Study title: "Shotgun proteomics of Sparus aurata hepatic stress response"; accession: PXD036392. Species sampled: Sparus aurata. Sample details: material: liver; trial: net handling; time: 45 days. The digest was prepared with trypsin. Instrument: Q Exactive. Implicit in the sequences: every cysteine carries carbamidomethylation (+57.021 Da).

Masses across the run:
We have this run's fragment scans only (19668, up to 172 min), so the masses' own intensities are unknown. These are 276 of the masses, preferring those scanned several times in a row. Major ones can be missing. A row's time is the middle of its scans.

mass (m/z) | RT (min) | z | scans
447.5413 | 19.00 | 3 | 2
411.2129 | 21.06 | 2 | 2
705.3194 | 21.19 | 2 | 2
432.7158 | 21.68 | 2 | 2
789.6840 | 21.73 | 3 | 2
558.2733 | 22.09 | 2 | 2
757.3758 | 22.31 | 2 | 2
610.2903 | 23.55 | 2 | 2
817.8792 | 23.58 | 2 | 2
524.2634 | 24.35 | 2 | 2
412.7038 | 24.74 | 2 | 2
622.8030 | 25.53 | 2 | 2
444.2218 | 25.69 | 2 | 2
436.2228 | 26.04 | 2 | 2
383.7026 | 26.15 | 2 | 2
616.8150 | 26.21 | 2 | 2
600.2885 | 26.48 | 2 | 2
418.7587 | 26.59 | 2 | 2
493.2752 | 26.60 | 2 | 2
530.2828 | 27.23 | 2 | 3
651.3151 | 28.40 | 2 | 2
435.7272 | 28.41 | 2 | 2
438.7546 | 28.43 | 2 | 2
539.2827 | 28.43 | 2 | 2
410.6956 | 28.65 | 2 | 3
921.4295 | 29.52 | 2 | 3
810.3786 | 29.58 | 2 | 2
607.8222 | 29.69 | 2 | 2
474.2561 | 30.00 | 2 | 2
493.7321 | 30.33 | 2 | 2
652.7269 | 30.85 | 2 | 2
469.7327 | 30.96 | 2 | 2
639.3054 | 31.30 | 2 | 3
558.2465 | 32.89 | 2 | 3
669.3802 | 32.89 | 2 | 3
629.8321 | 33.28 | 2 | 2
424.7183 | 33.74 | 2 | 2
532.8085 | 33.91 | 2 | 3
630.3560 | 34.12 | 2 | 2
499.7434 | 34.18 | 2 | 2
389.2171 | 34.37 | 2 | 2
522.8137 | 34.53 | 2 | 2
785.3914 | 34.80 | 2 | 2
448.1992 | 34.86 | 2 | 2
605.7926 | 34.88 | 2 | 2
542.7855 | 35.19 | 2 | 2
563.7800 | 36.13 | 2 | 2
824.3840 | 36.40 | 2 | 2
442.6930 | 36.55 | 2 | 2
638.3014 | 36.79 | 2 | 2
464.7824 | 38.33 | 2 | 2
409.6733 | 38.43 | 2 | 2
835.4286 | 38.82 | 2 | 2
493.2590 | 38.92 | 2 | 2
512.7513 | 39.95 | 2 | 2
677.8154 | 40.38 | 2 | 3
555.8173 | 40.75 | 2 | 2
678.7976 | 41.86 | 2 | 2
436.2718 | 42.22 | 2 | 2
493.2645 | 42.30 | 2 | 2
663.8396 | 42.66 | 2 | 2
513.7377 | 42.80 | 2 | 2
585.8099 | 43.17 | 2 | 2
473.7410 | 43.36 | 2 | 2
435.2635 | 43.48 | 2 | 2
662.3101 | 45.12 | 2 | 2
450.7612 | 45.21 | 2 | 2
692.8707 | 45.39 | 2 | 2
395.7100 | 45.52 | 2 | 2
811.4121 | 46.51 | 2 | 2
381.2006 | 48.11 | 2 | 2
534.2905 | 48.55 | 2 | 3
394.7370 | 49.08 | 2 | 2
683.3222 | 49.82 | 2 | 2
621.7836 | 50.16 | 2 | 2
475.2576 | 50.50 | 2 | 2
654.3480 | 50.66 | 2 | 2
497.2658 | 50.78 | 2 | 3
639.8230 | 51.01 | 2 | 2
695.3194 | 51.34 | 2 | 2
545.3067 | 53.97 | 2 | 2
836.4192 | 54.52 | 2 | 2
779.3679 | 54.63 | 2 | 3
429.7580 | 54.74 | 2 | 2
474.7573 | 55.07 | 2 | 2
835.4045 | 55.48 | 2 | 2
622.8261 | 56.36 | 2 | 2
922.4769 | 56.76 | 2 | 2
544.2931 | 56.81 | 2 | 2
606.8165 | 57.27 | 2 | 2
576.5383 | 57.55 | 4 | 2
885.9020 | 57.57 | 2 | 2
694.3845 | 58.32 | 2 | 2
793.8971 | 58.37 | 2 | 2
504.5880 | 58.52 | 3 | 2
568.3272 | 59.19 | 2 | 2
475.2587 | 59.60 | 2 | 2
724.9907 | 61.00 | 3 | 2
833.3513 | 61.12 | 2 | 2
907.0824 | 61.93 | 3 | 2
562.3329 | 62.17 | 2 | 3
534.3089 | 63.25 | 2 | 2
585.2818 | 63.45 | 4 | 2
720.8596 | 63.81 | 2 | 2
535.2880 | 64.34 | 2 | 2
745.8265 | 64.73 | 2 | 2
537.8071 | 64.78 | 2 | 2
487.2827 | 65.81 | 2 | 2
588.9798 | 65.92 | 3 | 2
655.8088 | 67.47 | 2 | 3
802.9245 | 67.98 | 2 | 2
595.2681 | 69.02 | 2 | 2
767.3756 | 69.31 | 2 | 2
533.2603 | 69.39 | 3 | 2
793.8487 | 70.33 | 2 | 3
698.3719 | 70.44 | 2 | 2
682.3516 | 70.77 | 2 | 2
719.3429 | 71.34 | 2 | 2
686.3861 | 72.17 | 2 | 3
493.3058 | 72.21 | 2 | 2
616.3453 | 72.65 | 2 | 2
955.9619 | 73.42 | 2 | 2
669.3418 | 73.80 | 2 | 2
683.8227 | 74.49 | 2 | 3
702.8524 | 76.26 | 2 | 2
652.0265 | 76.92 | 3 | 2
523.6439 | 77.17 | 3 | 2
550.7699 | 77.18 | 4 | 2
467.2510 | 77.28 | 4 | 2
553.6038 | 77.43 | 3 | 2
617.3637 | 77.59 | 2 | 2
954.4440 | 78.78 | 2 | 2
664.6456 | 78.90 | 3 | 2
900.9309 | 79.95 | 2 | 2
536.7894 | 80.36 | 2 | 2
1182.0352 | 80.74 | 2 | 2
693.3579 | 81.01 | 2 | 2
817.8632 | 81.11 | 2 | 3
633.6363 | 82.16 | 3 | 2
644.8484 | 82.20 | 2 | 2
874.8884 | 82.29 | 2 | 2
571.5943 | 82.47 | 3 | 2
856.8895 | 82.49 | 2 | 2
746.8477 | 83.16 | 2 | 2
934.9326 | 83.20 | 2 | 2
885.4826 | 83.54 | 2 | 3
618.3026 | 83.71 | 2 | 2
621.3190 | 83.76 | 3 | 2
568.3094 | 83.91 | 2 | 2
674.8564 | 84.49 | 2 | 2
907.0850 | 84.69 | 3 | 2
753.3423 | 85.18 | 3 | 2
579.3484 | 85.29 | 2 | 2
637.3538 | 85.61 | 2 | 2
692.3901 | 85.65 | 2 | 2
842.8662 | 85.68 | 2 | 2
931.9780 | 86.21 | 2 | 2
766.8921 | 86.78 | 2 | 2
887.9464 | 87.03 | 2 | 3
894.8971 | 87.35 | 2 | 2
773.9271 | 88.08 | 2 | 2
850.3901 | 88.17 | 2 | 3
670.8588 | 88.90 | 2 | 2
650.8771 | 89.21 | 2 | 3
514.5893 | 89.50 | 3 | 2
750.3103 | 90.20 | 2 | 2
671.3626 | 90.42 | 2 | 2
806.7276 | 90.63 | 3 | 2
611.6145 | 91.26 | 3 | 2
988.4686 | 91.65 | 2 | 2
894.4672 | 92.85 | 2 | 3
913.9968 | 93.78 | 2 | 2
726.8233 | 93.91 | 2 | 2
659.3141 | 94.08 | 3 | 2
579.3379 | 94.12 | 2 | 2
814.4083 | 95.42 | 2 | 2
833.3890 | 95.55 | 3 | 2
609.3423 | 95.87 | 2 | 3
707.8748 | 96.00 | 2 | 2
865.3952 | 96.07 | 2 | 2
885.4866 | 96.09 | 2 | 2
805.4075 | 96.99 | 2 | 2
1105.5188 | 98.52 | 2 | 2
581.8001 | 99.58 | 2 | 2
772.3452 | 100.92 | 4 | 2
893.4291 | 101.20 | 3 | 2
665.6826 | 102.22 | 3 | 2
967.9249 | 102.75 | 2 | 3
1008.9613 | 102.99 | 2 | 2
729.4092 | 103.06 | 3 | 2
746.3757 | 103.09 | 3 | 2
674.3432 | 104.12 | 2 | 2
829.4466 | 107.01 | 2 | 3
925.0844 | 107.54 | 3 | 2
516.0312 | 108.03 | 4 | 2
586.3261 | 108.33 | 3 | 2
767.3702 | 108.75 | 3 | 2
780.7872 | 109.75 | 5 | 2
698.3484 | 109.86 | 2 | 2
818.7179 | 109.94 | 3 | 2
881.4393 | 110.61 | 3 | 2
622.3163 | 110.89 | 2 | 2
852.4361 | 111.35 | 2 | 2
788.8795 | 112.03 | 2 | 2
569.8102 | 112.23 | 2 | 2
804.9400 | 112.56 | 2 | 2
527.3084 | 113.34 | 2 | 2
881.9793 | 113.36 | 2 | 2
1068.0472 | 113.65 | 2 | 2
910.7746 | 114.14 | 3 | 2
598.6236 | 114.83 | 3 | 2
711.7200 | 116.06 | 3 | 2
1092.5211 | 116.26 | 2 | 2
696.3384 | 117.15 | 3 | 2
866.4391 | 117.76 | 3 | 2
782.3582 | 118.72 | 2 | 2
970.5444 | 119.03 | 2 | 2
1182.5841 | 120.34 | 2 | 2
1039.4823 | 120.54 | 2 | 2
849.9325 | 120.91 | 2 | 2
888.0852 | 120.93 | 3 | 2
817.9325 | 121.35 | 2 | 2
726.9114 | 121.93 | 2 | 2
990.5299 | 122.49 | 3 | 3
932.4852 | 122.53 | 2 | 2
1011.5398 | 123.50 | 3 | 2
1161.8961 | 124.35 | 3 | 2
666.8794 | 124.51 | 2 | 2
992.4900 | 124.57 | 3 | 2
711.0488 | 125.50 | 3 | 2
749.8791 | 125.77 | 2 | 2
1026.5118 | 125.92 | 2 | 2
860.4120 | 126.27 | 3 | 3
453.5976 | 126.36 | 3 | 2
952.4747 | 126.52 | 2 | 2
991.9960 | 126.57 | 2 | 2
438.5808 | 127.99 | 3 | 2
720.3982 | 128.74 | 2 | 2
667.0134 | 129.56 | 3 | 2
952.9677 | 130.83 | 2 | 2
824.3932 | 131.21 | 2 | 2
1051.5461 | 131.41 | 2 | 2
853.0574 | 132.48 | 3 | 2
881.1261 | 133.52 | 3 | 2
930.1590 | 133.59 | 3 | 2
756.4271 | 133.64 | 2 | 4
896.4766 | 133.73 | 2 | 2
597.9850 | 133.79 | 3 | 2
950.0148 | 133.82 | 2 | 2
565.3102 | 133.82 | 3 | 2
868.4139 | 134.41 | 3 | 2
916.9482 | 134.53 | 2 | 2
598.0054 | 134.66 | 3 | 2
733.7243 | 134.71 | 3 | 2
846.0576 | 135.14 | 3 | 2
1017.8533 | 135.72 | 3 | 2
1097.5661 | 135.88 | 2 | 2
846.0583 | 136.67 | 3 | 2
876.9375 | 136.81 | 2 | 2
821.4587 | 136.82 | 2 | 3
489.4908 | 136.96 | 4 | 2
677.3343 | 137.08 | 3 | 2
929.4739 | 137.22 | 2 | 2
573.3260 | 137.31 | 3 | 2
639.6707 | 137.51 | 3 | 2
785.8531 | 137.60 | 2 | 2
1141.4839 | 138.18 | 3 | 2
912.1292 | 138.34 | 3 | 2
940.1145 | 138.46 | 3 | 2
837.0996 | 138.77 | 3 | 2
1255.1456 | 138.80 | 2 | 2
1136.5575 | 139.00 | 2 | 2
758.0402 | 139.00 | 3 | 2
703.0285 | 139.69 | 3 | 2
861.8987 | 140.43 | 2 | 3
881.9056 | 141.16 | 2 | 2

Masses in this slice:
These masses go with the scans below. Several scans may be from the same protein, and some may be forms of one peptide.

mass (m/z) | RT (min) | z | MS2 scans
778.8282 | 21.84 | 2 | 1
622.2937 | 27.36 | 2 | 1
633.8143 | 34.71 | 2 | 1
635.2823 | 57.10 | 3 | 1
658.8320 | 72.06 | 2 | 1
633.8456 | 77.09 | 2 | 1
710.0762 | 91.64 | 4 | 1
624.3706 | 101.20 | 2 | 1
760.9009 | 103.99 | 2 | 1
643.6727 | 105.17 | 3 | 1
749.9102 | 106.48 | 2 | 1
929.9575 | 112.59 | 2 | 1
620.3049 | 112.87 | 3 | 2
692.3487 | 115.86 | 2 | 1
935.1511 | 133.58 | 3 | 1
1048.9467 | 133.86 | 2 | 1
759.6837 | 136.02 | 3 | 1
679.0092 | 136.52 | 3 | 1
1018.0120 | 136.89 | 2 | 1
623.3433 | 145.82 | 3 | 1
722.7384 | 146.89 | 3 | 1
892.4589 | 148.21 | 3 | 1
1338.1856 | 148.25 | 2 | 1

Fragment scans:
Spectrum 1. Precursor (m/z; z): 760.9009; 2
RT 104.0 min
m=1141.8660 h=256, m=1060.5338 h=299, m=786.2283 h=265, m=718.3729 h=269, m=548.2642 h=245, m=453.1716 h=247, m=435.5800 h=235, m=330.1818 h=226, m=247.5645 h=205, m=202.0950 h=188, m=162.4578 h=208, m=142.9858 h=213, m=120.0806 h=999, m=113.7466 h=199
Plausible peptides:
1. LSFINDLAVTQDGK, 60%
Protein: Adipocyte plasma membrane-associated protein (APMAP, A0A671Y6K2), if the peptide is right
Marked peaks: y5 = 548.2642; y7 = 718.3729; y10 = 1060.5338; b3-H2O = 330.1818; imm(F) = 120.0806

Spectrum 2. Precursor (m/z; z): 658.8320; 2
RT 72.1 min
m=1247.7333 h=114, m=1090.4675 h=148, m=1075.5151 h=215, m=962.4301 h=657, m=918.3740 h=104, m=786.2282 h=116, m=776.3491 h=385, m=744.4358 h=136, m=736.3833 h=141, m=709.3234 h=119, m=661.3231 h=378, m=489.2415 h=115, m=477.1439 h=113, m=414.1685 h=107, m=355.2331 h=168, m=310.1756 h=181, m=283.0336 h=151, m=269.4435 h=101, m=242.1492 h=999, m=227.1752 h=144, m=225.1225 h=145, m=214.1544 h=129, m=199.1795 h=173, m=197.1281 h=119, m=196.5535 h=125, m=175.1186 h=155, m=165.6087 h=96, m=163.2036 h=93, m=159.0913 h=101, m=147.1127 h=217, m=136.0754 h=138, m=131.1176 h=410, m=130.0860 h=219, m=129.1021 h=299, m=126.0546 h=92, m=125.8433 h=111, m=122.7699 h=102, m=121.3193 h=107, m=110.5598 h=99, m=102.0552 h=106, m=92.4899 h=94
Plausible peptides:
1. LQIWDTAGQER, 85%
2. LQLWDTAGQER, 10%
These differ only by I and L, which have the same mass.
Protein: Ras-related protein Rab-14 (RAB14, A0A671YJB8)
Marked peaks for the leading candidate: y1 = 175.1186; y4 = 489.2415; y6 = 661.3231; y7 = 776.3491; y8 = 962.4301; y9 = 1075.5151; b2 = 242.1492; b3 = 355.2331; b2-NH3 = 225.1225; a2 = 214.1544; imm(E) = 102.0552; imm(W) = 159.0913

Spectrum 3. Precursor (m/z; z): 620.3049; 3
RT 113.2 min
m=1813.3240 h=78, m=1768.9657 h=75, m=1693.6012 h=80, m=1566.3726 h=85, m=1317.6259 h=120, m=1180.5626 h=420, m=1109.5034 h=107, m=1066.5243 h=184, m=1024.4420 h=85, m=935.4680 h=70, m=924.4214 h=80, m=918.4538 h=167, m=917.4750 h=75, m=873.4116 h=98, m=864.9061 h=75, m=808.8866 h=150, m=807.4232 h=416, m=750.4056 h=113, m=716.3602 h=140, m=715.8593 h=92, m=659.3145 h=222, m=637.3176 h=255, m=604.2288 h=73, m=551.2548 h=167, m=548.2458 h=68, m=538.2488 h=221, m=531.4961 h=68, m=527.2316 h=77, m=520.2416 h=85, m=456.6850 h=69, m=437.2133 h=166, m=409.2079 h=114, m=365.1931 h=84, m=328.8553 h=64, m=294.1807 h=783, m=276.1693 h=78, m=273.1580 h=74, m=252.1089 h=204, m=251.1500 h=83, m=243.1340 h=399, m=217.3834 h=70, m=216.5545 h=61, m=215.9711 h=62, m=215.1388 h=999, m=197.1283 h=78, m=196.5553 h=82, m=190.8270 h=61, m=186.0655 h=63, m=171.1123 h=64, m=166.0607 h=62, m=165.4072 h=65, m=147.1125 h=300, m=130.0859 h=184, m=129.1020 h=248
Plausible peptides:
1. LEADLHNMQGLVEDFK, 99%
Protein: Cytoskeletal type II keratin 8 (A0A1S6JYS2)
Marked peaks: y1 = 147.1125; y2 = 294.1807; y3 = 409.2079; y4 = 538.2488; y5 = 637.3176; y6 = 750.4056; y7 = 807.4232; y9 = 1066.5243; y10 = 1180.5626; y11 = 1317.6259; y11++ = 659.3145; y12++ = 715.8593; y14++ = 808.8866; y15++ = 873.4116; b2 = 243.1340; b8 = 924.4214; b10 = 1109.5034; y1-H2O = 129.1020; y1-NH3 = 130.0859; y2-H2O = 276.1693; y4-H2O = 520.2416; y8-H2O = 917.4750; y8-NH3 = 918.4538; y15-NH3++ = 864.9061; a2 = 215.1388; internal-GL = 171.1123; internal-LH = 251.1500; internal-HN = 252.1089; internal-LHN = 365.1931; internal-ADLH = 437.2133; y12++ isotope = 716.3602

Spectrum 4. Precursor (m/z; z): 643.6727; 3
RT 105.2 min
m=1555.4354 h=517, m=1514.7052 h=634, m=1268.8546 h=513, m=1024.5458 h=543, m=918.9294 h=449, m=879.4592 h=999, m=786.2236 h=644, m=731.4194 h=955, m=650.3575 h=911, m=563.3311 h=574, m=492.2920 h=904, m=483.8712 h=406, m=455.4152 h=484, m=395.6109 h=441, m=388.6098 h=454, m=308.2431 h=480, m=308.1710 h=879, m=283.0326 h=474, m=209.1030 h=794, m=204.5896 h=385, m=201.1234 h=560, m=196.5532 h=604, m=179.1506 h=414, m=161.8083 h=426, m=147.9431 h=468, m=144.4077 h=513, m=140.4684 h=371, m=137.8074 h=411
Plausible peptides:
1. AHVLAASVETATQNFLEK, 90%
Protein: Catenin alpha-1 (ctnna1, A0A671TZE5)
Marked peaks: y7 = 879.4592; b2 = 209.1030; b3 = 308.1710; b5 = 492.2920; b6 = 563.3311; b7 = 650.3575; b8-H2O = 731.4194

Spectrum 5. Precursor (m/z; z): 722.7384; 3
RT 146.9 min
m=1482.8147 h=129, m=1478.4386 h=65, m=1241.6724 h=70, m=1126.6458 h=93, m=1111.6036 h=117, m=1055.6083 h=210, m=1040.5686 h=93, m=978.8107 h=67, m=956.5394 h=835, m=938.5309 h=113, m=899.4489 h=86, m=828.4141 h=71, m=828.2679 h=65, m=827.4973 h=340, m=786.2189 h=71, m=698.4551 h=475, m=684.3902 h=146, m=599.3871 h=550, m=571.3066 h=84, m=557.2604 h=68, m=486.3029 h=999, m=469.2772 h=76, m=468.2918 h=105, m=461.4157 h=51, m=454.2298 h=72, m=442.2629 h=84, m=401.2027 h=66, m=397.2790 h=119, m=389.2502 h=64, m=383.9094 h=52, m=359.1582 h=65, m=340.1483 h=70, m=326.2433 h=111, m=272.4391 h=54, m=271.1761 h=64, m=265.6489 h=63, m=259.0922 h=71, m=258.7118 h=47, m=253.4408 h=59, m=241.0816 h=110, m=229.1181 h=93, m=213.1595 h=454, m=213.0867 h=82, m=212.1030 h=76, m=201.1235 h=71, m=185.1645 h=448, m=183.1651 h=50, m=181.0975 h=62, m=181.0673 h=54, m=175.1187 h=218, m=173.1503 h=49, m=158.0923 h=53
Plausible peptides:
1. VIIASAELQDAVEEVLPTLR, 99%
Protein: long-chain-fatty-acid--CoA ligase (zgc:101540, A0A671VW23)
Marked peaks: y1 = 175.1187; y3 = 389.2502; y4 = 486.3029; y5 = 599.3871; y6 = 698.4551; y7 = 827.4973; y8 = 956.5394; y9 = 1055.6083; y10 = 1126.6458; y11 = 1241.6724; y13 = 1482.8147; b2 = 213.1595; b3 = 326.2433; b4 = 397.2790; b7 = 684.3902; b10 = 1040.5686; b11 = 1111.6036; y1-NH3 = 158.0923; y2-NH3 = 271.1761; y4-H2O = 468.2918; y4-NH3 = 469.2772; y8-H2O = 938.5309; a2 = 185.1645; internal-VE-CO = 201.1235; internal-VE = 229.1181; internal-EE-H2O = 241.0816; internal-EE = 259.0922; internal-ASAE = 359.1582; internal-SAEL = 401.2027

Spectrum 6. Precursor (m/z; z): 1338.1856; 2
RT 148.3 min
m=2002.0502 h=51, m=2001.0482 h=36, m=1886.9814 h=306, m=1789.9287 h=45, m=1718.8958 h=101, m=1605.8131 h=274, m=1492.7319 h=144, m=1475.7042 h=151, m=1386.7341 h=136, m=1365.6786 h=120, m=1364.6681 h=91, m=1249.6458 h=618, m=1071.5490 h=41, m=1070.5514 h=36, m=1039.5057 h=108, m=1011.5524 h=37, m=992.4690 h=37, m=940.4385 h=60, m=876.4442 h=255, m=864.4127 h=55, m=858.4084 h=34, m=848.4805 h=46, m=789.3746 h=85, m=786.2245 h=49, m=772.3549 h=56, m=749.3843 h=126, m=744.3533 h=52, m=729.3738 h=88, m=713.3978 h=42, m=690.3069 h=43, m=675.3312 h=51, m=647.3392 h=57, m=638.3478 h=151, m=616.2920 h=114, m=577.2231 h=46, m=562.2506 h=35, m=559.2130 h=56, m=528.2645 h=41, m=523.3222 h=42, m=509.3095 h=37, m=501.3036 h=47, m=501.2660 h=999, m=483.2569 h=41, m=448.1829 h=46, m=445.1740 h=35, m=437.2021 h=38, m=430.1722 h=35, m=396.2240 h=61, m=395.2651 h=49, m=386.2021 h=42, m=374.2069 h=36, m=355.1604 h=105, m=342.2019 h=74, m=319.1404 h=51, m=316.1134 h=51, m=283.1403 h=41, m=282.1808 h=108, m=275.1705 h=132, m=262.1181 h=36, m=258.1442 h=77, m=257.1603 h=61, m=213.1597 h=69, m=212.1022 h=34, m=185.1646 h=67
Plausible peptides:
1. LVEEGFNPALIQDPLYFLDPEQK, 99%
Protein: long-chain-fatty-acid--CoA ligase (zgc:101540, A0A671VW23)
Marked peaks: y2 = 275.1705; y4 = 501.2660; y5 = 616.2920; y6 = 729.3738; y7 = 876.4442; y8 = 1039.5057; y10 = 1249.6458; y11 = 1364.6681; y12 = 1492.7319; y13 = 1605.8131; y14 = 1718.8958; y15 = 1789.9287; y16 = 1886.9814; b2 = 213.1597; b3 = 342.2019; b5 = 528.2645; b6 = 675.3312; b7 = 789.3746; b10 = 1070.5514; y2-H2O = 257.1603; y2-NH3 = 258.1442; y3-H2O = 386.2021; y4-H2O = 483.2569; y12-NH3 = 1475.7042; b7-NH3 = 772.3549; b9-NH3 = 940.4385; a2 = 185.1646; a6 = 647.3392; internal-NP = 212.1022; internal-FN = 262.1181; internal-PAL = 282.1808; internal-NPA = 283.1403; internal-EEG = 316.1134; internal-GFN = 319.1404; internal-PEQ = 355.1604; internal-PLY = 374.2069; internal-PALI = 395.2651; internal-NPAL = 396.2240; internal-EGFN = 448.1829; internal-PALIQ = 523.3222; internal-PALIQD = 638.3478; internal-PLYFLD = 749.3843; b10 isotope = 1071.5490; y11 isotope = 1365.6786

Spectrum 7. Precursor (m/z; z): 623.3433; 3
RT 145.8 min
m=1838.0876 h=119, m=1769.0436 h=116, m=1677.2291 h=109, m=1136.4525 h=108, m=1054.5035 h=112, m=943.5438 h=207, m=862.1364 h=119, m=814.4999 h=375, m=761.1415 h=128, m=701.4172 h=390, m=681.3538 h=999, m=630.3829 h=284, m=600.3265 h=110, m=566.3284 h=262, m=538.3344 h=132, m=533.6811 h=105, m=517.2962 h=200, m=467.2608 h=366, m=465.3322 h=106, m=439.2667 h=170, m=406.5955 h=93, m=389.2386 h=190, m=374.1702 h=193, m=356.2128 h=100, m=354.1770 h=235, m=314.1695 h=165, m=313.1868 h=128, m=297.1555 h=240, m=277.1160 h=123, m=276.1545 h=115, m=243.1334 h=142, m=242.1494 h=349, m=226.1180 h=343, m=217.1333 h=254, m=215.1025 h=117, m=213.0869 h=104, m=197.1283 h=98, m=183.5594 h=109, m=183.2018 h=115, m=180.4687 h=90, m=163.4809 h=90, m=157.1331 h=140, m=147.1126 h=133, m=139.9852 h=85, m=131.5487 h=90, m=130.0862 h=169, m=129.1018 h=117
Plausible peptides:
1. PQAGIVDPFELALQLEK, 99%
Protein: Arsenite methyltransferase (AS3MT, A0A671TYC6)
Marked peaks: y1 = 147.1126; y2 = 276.1545; y3 = 389.2386; y4 = 517.2962; y5 = 630.3829; y6 = 701.4172; y7 = 814.4999; y8 = 943.5438; b2 = 226.1180; b3 = 297.1555; b4 = 354.1770; b5 = 467.2608; b6 = 566.3284; b7 = 681.3538; y1-H2O = 129.1018; y1-NH3 = 130.0862; a5 = 439.2667; a6 = 538.3344; internal-DP = 213.0869; internal-VD = 215.1025; internal-LQ = 242.1494; internal-EL = 243.1334; internal-FE = 277.1160; internal-ALQ = 313.1868; internal-ELA = 314.1695; internal-PFE = 374.1702

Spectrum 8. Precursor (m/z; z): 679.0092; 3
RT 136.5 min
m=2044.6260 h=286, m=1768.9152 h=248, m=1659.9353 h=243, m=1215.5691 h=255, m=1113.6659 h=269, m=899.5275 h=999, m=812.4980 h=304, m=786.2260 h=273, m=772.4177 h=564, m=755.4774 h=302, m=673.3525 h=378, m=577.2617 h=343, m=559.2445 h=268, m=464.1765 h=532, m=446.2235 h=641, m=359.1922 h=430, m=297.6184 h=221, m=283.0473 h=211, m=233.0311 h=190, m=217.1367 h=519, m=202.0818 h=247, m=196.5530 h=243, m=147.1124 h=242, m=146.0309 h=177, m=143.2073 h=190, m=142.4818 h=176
Plausible peptides:
1. NSFDIIISNCVVNLSPDK, 90%
Protein: Arsenite methyltransferase (AS3MT, A0A671TYC6)
Marked peaks: y1 = 147.1124; y3 = 359.1922; y4 = 446.2235; y6 = 673.3525; y7 = 772.4177; b2 = 202.0818; b4 = 464.1765; b5 = 577.2617; y11-NH3 = 1215.5691; b5-H2O = 559.2445

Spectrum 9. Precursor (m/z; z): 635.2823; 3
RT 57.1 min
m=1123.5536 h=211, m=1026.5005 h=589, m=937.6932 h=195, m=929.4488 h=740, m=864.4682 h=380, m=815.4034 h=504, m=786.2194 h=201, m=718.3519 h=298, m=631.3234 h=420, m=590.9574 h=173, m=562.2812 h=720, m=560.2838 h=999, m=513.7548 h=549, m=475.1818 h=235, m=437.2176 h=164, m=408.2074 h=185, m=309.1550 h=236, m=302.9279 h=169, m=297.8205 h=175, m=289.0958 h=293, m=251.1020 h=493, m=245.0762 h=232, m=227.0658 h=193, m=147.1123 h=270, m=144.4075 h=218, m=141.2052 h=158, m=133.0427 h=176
Plausible peptides:
1. EDFTCQPPGGPSAPCGVK, 99%
Protein: Arsenite methyltransferase (AS3MT, A0A671TYC6)
Marked peaks: y1 = 147.1123; y5 = 560.2838; y6 = 631.3234; y7 = 718.3519; y8 = 815.4034; y8++ = 408.2074; y10 = 929.4488; y11 = 1026.5005; y11++ = 513.7548; y12 = 1123.5536; y12++ = 562.2812; b2 = 245.0762; b2-H2O = 227.0658; b4-H2O = 475.1818; internal-CQ = 289.0958; internal-PPGG = 309.1550; imm(C(cam)) = 133.0427

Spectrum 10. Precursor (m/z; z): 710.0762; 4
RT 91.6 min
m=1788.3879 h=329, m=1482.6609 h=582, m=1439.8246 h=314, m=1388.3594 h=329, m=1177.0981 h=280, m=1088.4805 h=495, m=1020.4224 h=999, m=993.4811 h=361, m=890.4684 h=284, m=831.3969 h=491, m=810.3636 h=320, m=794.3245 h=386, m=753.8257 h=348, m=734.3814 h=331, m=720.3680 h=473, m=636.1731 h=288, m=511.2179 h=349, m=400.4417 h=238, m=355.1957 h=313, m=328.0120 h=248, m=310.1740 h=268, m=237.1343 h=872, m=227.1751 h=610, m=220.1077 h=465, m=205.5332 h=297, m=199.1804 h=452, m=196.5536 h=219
Plausible peptides:
1. VHPDVSDRYYGCGLVVPECLEGCR, 60%
Protein: Arsenite methyltransferase (AS3MT, A0A671TYC6), if the peptide is right
Marked peaks: y6 = 794.3245; y8 = 1020.4224; b2 = 237.1343; b13++ = 753.8257; b14++ = 810.3636

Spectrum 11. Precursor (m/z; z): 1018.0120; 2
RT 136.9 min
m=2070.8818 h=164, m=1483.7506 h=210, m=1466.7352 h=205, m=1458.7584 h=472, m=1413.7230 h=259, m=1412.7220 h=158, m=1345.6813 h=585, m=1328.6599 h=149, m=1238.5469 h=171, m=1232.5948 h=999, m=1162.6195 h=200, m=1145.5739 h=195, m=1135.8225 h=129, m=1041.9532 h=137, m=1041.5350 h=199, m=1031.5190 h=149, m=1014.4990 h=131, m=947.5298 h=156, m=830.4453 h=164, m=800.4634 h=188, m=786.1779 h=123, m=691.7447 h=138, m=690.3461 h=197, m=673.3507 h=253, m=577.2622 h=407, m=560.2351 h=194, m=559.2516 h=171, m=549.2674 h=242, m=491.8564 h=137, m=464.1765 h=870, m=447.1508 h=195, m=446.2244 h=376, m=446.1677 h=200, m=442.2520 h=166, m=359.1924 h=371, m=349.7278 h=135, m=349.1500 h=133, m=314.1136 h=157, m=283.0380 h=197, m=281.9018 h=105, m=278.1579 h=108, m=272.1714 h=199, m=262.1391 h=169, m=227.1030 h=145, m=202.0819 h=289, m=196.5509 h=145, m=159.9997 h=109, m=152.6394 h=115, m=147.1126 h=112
The same neutral mass as scan 8, in a different charge state and at about the same time. Recurring here: scan 8's b2, b4, b5, y1, y3, y4 and y6.
Plausible peptides:
1. NSFDIIISNCVVNLSPDK, 99%
Protein: Arsenite methyltransferase (AS3MT, A0A671TYC6)
Marked peaks: y1 = 147.1126; y2 = 262.1391; y3 = 359.1924; y4 = 446.2244; y6 = 673.3507; y9 = 1031.5190; y11 = 1232.5948; y12 = 1345.6813; y13 = 1458.7584; b2 = 202.0819; b3 = 349.1500; b4 = 464.1765; b5 = 577.2622; b6 = 690.3461; y9-NH3 = 1014.4990; y12-NH3 = 1328.6599; b4-H2O = 446.1677; b4-NH3 = 447.1508; b5-H2O = 559.2516; b5-NH3 = 560.2351; a5 = 549.2674

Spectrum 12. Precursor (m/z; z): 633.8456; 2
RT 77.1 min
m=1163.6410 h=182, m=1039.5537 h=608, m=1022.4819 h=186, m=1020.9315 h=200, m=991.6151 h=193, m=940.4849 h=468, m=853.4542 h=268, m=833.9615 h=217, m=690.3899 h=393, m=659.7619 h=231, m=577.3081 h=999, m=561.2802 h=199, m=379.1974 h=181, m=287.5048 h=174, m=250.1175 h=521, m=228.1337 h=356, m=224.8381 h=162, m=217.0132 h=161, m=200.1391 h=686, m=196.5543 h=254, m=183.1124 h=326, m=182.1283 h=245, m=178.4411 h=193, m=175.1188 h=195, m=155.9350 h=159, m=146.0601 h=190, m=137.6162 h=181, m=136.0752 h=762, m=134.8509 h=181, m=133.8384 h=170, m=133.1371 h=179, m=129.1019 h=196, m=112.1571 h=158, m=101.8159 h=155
Plausible peptides:
1. QVVSYLPAYAR, 99%
Protein: long-chain-fatty-acid--CoA ligase (zgc:101540, A0A671VW23)
Marked peaks: y1 = 175.1188; y7 = 853.4542; y8 = 940.4849; y9 = 1039.5537; b2 = 228.1337; a2 = 200.1391; imm(Y) = 136.0752

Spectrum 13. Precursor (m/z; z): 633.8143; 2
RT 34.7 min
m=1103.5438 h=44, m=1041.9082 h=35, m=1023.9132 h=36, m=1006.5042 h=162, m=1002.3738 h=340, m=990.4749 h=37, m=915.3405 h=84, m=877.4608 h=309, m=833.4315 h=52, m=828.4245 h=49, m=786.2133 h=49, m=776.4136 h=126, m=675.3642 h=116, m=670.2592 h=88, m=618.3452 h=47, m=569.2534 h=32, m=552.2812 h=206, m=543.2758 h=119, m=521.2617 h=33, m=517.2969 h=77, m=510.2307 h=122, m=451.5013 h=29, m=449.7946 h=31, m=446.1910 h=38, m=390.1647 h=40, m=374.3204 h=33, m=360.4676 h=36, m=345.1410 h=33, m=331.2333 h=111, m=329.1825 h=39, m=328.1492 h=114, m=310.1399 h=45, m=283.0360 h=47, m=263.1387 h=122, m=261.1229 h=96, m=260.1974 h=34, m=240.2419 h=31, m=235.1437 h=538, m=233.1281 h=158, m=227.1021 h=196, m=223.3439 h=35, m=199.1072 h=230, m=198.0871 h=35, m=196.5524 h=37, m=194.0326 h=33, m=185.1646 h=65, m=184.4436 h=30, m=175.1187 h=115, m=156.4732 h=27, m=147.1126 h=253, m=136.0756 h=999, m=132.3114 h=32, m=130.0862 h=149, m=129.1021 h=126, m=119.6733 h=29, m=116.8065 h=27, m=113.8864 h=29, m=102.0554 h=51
Plausible peptides:
1. YPETTGTADAIK, 99%
Protein: Zgc:162944 (zgc:162944, A0A671UWL9)
Marked peaks: y1 = 147.1126; y2 = 260.1974; y3 = 331.2333; y5 = 517.2969; y6 = 618.3452; y7 = 675.3642; y8 = 776.4136; y9 = 877.4608; y10 = 1006.5042; y11++ = 552.2812; b2 = 261.1229; b3 = 390.1647; y1-H2O = 129.1021; y1-NH3 = 130.0862; y7-H2O++ = 329.1825; y11-H2O++ = 543.2758; a2 = 233.1281; internal-PE-CO = 199.1072; internal-PE = 227.1021; internal-PET-H2O = 310.1399; internal-PET = 328.1492; internal-GTAD = 345.1410; imm(E) = 102.0554; imm(Y) = 136.0756

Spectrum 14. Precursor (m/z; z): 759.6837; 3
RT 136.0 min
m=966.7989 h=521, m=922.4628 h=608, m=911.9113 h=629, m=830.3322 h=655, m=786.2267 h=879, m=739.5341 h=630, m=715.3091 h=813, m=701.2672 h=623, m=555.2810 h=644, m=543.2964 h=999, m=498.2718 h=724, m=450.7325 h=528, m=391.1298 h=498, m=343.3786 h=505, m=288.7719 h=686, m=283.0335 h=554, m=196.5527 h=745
Plausible peptides:
1. IGMAAVILTEGEDFDCSGTYK, 60%
Protein: long-chain-fatty-acid--CoA ligase (zgc:101540, A0A671VW23), if the peptide is right
Marked peaks: y5 = 555.2810; y6 = 715.3091; y7 = 830.3322; b6 = 543.2964

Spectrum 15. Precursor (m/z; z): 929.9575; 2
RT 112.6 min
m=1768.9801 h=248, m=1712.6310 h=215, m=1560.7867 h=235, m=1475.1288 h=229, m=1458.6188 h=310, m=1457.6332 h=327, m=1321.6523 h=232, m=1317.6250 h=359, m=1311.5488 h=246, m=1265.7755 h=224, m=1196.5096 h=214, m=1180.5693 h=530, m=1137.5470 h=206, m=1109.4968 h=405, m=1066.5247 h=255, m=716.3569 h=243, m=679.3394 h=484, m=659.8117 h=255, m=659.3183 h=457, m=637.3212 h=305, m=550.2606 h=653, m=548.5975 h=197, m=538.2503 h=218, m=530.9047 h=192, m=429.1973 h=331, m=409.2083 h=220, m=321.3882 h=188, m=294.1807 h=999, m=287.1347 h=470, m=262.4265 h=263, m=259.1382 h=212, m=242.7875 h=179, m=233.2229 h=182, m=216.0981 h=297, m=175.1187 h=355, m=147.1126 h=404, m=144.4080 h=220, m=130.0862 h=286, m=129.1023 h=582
The same neutral mass as scan 3, in a different charge state. Recurring here: that scan's y2, y3, y4, y5, y9, y10, y11 and y11++.
Plausible peptides:
1. LEADLHNMQGLVEDFK, 99%
Protein: Cytoskeletal type II keratin 8 (A0A1S6JYS2)
Marked peaks: y1 = 147.1126; y2 = 294.1807; y3 = 409.2083; y4 = 538.2503; y5 = 637.3212; y9 = 1066.5247; y10 = 1180.5693; y11 = 1317.6250; y11++ = 659.3183; b4 = 429.1973; b6 = 679.3394; b10 = 1109.4968; b12 = 1321.6523; y1-H2O = 129.1023; y1-NH3 = 130.0862

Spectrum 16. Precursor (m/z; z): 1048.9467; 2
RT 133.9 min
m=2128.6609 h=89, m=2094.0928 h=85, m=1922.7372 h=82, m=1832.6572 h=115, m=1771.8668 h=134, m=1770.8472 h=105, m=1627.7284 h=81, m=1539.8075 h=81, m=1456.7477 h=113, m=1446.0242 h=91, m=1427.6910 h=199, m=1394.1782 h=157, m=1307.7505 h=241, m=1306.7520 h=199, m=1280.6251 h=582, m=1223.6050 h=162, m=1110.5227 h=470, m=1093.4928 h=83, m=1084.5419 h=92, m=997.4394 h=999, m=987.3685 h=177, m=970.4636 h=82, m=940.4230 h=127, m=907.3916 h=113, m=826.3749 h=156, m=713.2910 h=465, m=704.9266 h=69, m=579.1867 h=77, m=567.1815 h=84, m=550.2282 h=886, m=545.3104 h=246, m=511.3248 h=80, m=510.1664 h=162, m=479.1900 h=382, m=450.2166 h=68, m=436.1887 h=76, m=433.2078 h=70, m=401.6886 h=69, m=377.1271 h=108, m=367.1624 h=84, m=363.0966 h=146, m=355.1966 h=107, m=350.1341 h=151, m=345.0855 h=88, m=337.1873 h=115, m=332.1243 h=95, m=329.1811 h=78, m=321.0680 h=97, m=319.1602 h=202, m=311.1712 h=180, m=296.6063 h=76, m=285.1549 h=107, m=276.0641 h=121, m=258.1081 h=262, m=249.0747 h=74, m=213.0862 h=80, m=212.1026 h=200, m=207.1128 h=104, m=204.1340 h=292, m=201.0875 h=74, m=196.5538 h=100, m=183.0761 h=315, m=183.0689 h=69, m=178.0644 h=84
Plausible peptides:
1. FSDCCFGLLGNLYACDGK, 99%
Protein: Chromosome 11 open reading frame 54 (C11orf54, A0A671U1P1)
Marked peaks: y2 = 204.1340; y3 = 319.1602; y4 = 479.1900; y5 = 550.2282; y6 = 713.2910; y7 = 826.3749; y8 = 940.4230; y9 = 997.4394; y10 = 1110.5227; y11 = 1223.6050; y12 = 1280.6251; y13 = 1427.6910; b3 = 350.1341; b4 = 510.1664; b8 = 987.3685; y10-NH3 = 1093.4928; b3-H2O = 332.1243; a2 = 207.1128; internal-DC = 276.0641; internal-LGN = 285.1549; internal-CC = 321.0680; internal-SDC-H2O = 345.0855; internal-SDC = 363.0966

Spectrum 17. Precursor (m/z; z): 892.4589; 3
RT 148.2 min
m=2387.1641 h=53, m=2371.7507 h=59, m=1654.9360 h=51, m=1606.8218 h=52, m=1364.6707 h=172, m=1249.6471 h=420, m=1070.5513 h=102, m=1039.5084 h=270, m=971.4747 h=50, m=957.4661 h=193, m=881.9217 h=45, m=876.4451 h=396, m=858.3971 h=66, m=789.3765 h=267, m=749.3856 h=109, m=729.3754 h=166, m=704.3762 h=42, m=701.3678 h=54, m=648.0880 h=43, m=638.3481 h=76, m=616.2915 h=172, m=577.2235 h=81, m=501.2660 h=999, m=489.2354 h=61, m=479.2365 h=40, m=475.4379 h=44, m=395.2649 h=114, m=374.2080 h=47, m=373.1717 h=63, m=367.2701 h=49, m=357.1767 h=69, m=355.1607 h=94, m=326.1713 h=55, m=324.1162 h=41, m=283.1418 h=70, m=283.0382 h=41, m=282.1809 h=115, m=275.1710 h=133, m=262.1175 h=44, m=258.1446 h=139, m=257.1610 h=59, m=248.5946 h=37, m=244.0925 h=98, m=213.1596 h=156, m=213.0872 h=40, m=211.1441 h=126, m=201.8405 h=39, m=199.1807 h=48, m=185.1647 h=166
The same neutral mass as scan 6, at another charge and at about the same time. The peaks in common include that scan's y2, y4, y5, y6, y7, y8, y10 and y11.
Plausible peptides:
1. LVEEGFNPALIQDPLYFLDPEQK, 99%
Protein: long-chain-fatty-acid--CoA ligase (zgc:101540, A0A671VW23)
Marked peaks: y2 = 275.1710; y4 = 501.2660; y5 = 616.2915; y6 = 729.3754; y7 = 876.4451; y8 = 1039.5084; y10 = 1249.6471; y11 = 1364.6707; b2 = 213.1596; b7 = 789.3765; b9 = 957.4661; b10 = 1070.5513; y2-H2O = 257.1610; y2-NH3 = 258.1446; a2 = 185.1647; internal-PL = 211.1441; internal-DP = 213.0872; internal-QD = 244.0925; internal-FN = 262.1175; internal-PAL = 282.1809; internal-NPA = 283.1418; internal-DPL = 326.1713; internal-PEQ = 355.1607; internal-IQD = 357.1767; internal-PLY = 374.2080; internal-PALI = 395.2649; internal-DPLY = 489.2354; internal-PALIQD = 638.3481; internal-PLYFLD = 749.3856

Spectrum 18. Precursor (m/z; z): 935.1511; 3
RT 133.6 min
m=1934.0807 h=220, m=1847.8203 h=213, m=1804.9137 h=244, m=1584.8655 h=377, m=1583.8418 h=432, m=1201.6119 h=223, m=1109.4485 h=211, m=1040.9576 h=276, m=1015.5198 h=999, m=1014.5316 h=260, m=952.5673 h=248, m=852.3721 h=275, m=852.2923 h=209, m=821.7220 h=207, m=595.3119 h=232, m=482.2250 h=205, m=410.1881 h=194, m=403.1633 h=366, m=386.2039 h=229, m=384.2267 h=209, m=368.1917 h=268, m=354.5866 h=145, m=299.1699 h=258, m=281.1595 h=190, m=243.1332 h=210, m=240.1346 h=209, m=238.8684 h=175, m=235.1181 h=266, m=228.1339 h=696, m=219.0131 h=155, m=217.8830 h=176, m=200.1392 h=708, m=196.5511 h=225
Plausible peptides:
1. NIASVCLEIGYPTLASVPHSVIN(+0.98)GYK, 85%
Protein: 60S acidic ribosomal protein P0 (RPLP0, A0A671TJZ8)
Marked peaks: y4 = 482.2250; y5 = 595.3119; y9 = 1015.5198; y11 = 1201.6119; y15 = 1583.8418; b2 = 228.1339; b3 = 299.1699; b4 = 386.2039; y19-H2O++ = 1014.5316; b3-H2O = 281.1595; b4-H2O = 368.1917; a2 = 200.1392; internal-PH = 235.1181; internal-LE = 243.1332; internal-CLE = 403.1633

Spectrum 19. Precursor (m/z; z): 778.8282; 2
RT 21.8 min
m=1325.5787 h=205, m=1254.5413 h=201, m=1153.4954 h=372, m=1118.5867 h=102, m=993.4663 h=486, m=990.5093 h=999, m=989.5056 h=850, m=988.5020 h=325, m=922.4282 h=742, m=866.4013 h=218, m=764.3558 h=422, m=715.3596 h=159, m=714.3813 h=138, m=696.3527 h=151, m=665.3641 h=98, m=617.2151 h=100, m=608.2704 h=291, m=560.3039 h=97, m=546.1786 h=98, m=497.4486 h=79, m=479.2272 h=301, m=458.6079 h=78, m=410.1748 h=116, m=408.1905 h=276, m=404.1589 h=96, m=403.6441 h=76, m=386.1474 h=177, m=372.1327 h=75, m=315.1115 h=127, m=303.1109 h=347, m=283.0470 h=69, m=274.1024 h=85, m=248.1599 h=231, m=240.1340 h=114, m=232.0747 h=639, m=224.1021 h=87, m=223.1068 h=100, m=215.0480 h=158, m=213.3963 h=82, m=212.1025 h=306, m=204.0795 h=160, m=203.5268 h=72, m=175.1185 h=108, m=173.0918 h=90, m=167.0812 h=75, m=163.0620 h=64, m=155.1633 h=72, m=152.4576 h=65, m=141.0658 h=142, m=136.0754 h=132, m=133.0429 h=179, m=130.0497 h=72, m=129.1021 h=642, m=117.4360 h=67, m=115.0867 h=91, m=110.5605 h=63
Plausible peptides:
1. ACATCAGTGVEACTK, 99%
Protein: Proprotein convertase subtilisin/kexin type 5b (PCSK5, A0A671VLV3)
Marked peaks: y2 = 248.1599; y3 = 408.1905; y4 = 479.2272; y5 = 608.2704; y7 = 764.3558; y9 = 922.4282; y10 = 993.4663; y11 = 1153.4954; y12 = 1254.5413; y13 = 1325.5787; b2 = 232.0747; b3 = 303.1109; b4 = 404.1589; y1-H2O = 129.1021; b4-H2O = 386.1474; b5-H2O = 546.1786; b6-H2O = 617.2151; a2 = 204.0795; internal-AT = 173.0918; imm(C(cam)) = 133.0429

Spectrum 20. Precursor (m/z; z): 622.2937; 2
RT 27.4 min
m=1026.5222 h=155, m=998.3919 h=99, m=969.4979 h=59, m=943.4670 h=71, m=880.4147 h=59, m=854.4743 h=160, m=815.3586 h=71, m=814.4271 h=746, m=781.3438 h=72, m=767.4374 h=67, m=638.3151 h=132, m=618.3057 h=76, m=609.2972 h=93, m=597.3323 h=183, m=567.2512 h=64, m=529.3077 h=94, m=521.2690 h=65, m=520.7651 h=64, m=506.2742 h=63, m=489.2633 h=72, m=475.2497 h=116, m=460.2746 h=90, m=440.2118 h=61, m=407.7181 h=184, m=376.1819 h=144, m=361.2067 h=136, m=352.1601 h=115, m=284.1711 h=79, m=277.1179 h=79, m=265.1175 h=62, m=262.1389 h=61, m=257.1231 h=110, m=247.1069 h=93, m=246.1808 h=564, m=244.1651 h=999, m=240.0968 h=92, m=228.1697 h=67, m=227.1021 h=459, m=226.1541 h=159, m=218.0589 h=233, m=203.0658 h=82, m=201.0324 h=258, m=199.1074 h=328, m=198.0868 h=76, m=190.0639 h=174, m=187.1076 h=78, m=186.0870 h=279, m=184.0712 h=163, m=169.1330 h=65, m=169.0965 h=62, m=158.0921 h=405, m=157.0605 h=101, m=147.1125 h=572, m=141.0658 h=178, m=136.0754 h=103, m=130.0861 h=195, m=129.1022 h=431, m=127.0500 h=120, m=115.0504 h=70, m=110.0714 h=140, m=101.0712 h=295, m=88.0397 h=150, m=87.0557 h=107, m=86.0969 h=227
Plausible peptides:
1. GCGDSGIHVDVK, 90%
Protein: Arsenite methyltransferase (AS3MT, A0A671TYC6)
Marked peaks: y1 = 147.1125; y2 = 246.1808; y3 = 361.2067; y4 = 460.2746; y5 = 597.3323; y7 = 767.4374; y8 = 854.4743; y9 = 969.4979; y10 = 1026.5222; b2 = 218.0589; b10 = 998.3919; y1-H2O = 129.1022; y1-NH3 = 130.0861; y2-H2O = 228.1697; a2 = 190.0639; internal-HVD = 352.1601; imm(L/I) = 86.0969; imm(D) = 88.0397; imm(H) = 110.0714

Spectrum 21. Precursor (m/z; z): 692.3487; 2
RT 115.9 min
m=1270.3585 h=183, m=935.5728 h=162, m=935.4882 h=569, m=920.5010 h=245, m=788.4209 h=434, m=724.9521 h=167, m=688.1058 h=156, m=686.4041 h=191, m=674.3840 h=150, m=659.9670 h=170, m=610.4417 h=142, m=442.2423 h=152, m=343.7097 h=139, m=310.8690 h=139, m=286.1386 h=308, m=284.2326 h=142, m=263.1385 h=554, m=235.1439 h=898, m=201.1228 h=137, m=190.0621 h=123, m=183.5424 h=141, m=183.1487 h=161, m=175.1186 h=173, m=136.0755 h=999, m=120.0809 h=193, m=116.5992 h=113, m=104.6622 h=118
Plausible peptides:
1. GDLYFNTGDLLR, 90%
Protein: long-chain-fatty-acid--CoA ligase (zgc:101540, A0A671VW23)
Marked peaks: y1 = 175.1186; y6 = 674.3840; y7 = 788.4209; y8 = 935.4882; b3 = 286.1386; imm(F) = 120.0809; imm(Y) = 136.0755

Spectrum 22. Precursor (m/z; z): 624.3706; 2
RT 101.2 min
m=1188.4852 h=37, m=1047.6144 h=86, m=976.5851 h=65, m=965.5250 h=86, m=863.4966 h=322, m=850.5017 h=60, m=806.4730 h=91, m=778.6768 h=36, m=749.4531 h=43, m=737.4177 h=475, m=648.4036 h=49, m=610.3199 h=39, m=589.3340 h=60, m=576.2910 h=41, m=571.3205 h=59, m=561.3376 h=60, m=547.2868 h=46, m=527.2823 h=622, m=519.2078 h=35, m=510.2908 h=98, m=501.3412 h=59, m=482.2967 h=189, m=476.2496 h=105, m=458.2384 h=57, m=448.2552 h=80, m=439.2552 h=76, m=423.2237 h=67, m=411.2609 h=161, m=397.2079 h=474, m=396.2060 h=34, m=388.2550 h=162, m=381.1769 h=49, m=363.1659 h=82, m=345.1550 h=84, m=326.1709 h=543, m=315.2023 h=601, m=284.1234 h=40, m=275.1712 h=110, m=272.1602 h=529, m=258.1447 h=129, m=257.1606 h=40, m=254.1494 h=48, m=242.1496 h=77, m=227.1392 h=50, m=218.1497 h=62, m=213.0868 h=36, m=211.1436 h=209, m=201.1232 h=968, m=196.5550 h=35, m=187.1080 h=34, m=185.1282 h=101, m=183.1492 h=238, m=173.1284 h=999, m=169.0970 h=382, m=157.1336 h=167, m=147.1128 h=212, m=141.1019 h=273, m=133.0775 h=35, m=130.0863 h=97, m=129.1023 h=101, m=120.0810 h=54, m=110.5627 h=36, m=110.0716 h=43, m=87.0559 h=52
Plausible peptides:
1. SLALGGTFIIQK, 99%
Protein: Chromosome 11 open reading frame 54 (C11orf54, A0A671U1P1)
Marked peaks: y1 = 147.1128; y2 = 275.1712; y3 = 388.2550; y4 = 501.3412; y5 = 648.4036; y6 = 749.4531; y7 = 806.4730; y8 = 863.4966; y9 = 976.5851; y10 = 1047.6144; b2 = 201.1232; b3 = 272.1602; y1-H2O = 129.1023; y1-NH3 = 130.0863; y2-H2O = 257.1606; y2-NH3 = 258.1447; b3-H2O = 254.1494; a2 = 173.1284; internal-ALG = 242.1496; internal-GGTF = 363.1659; imm(F) = 120.0810
Apparently also in the isolation window: APLDIPIPDPAK (2+), giving b2 = 169.0970; y2 = 218.1497; y3 = 315.2023; b4 = 397.2079; b5 = 510.2908; y5 = 527.2823; y7 = 737.4177; y8 = 850.5017; y9 = 965.5250

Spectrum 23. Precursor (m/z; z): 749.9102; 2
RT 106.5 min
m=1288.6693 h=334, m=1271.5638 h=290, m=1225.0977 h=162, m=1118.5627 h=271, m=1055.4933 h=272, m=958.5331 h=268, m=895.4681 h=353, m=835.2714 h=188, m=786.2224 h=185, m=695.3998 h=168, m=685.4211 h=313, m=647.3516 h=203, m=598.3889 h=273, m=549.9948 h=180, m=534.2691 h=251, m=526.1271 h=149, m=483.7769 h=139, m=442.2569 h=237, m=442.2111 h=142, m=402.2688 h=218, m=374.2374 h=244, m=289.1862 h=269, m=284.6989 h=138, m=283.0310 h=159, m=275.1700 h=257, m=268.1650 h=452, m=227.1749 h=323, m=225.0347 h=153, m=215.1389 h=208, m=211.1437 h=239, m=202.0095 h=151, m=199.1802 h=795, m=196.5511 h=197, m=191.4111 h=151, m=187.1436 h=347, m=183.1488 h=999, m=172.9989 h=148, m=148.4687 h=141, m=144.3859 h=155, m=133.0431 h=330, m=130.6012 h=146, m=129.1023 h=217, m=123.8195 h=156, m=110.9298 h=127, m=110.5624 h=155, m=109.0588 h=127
Plausible peptides:
1. PIGLCCISPVLAAK, 99%
Protein: Zgc:162944 (zgc:162944, A0A671UWL9)
Marked peaks: y3 = 289.1862; y4 = 402.2688; y6 = 598.3889; y7 = 685.4211; y9 = 958.5331; y10 = 1118.5627; y12 = 1288.6693; b2 = 211.1437; b3 = 268.1650; y1-H2O = 129.1023; a2 = 183.1488; imm(C(cam)) = 133.0431

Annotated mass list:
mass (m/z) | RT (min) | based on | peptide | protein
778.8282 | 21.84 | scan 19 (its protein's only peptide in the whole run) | ACATCAGTGVEACTK | PCSK5 (rests on one peptide)
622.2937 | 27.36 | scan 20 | GCGDSGIHVDVK | AS3MT
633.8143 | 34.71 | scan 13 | YPETTGTADAIK | Zgc:162944 (A0A671UWL9)
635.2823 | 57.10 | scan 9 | EDFTCQPPGGPSAPCGVK | AS3MT
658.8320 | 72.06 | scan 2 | LQIWDTAGQER | RAB14
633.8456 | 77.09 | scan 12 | QVVSYLPAYAR | long-chain-fatty-acid--CoA ligase (A0A671VW23)
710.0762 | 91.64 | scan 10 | VHPDVSDRYYGCGLVVPECLEGCR (uncertain) | AS3MT, if the peptide is right
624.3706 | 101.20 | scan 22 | SLALGGTFIIQK | C11orf54
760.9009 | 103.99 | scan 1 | LSFINDLAVTQDGK (uncertain) | APMAP, if the peptide is right
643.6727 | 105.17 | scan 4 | AHVLAASVETATQNFLEK | ctnna1
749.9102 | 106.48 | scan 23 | PIGLCCISPVLAAK | Zgc:162944 (A0A671UWL9)
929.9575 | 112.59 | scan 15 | LEADLHNMQGLVEDFK | Cytoskeletal type II keratin 8 (A0A1S6JYS2)
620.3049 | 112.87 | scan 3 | LEADLHNMQGLVEDFK | Cytoskeletal type II keratin 8 (A0A1S6JYS2)
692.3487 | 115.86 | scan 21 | GDLYFNTGDLLR | long-chain-fatty-acid--CoA ligase (A0A671VW23)
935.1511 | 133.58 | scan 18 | NIASVCLEIGYPTLASVPHSVIN(+0.98)GYK | RPLP0
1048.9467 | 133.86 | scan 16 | FSDCCFGLLGNLYACDGK | C11orf54
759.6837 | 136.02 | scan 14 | IGMAAVILTEGEDFDCSGTYK (uncertain) | long-chain-fatty-acid--CoA ligase (A0A671VW23), if the peptide is right
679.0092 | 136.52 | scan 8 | NSFDIIISNCVVNLSPDK | AS3MT
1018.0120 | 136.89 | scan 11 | NSFDIIISNCVVNLSPDK | AS3MT
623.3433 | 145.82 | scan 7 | PQAGIVDPFELALQLEK | AS3MT
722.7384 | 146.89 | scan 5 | VIIASAELQDAVEEVLPTLR | long-chain-fatty-acid--CoA ligase (A0A671VW23)
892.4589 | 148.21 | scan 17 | LVEEGFNPALIQDPLYFLDPEQK | long-chain-fatty-acid--CoA ligase (A0A671VW23)
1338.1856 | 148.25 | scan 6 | LVEEGFNPALIQDPLYFLDPEQK | long-chain-fatty-acid--CoA ligase (A0A671VW23)

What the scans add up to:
- Scans 5, 6, 12, 17 and 21: 4 peptides of long-chain-fatty-acid--CoA ligase (zgc:101540, A0A671VW23). These scans cover residues 153-172, 457-468, 545-555 and 578-600 of its 620 residues. Scan 14 may belong here too.
- Scans 7, 8, 9, 11 and 20: 4 peptides of Arsenite methyltransferase (AS3MT, A0A671TYC6). These scans cover residues 11-22, 155-172 and 322-356 of its 376 residues. Scan 10 may belong here too.
- Scans 13 and 23: 2 peptides of Zgc:162944 (zgc:162944, A0A671UWL9). These scans cover residues 161-174 and 191-202 of its 254 residues.
- Scans 16 and 22: 2 peptides of Chromosome 11 open reading frame 54 (C11orf54, A0A671U1P1). These scans cover residues 153-170 and 204-215 of its 319 residues.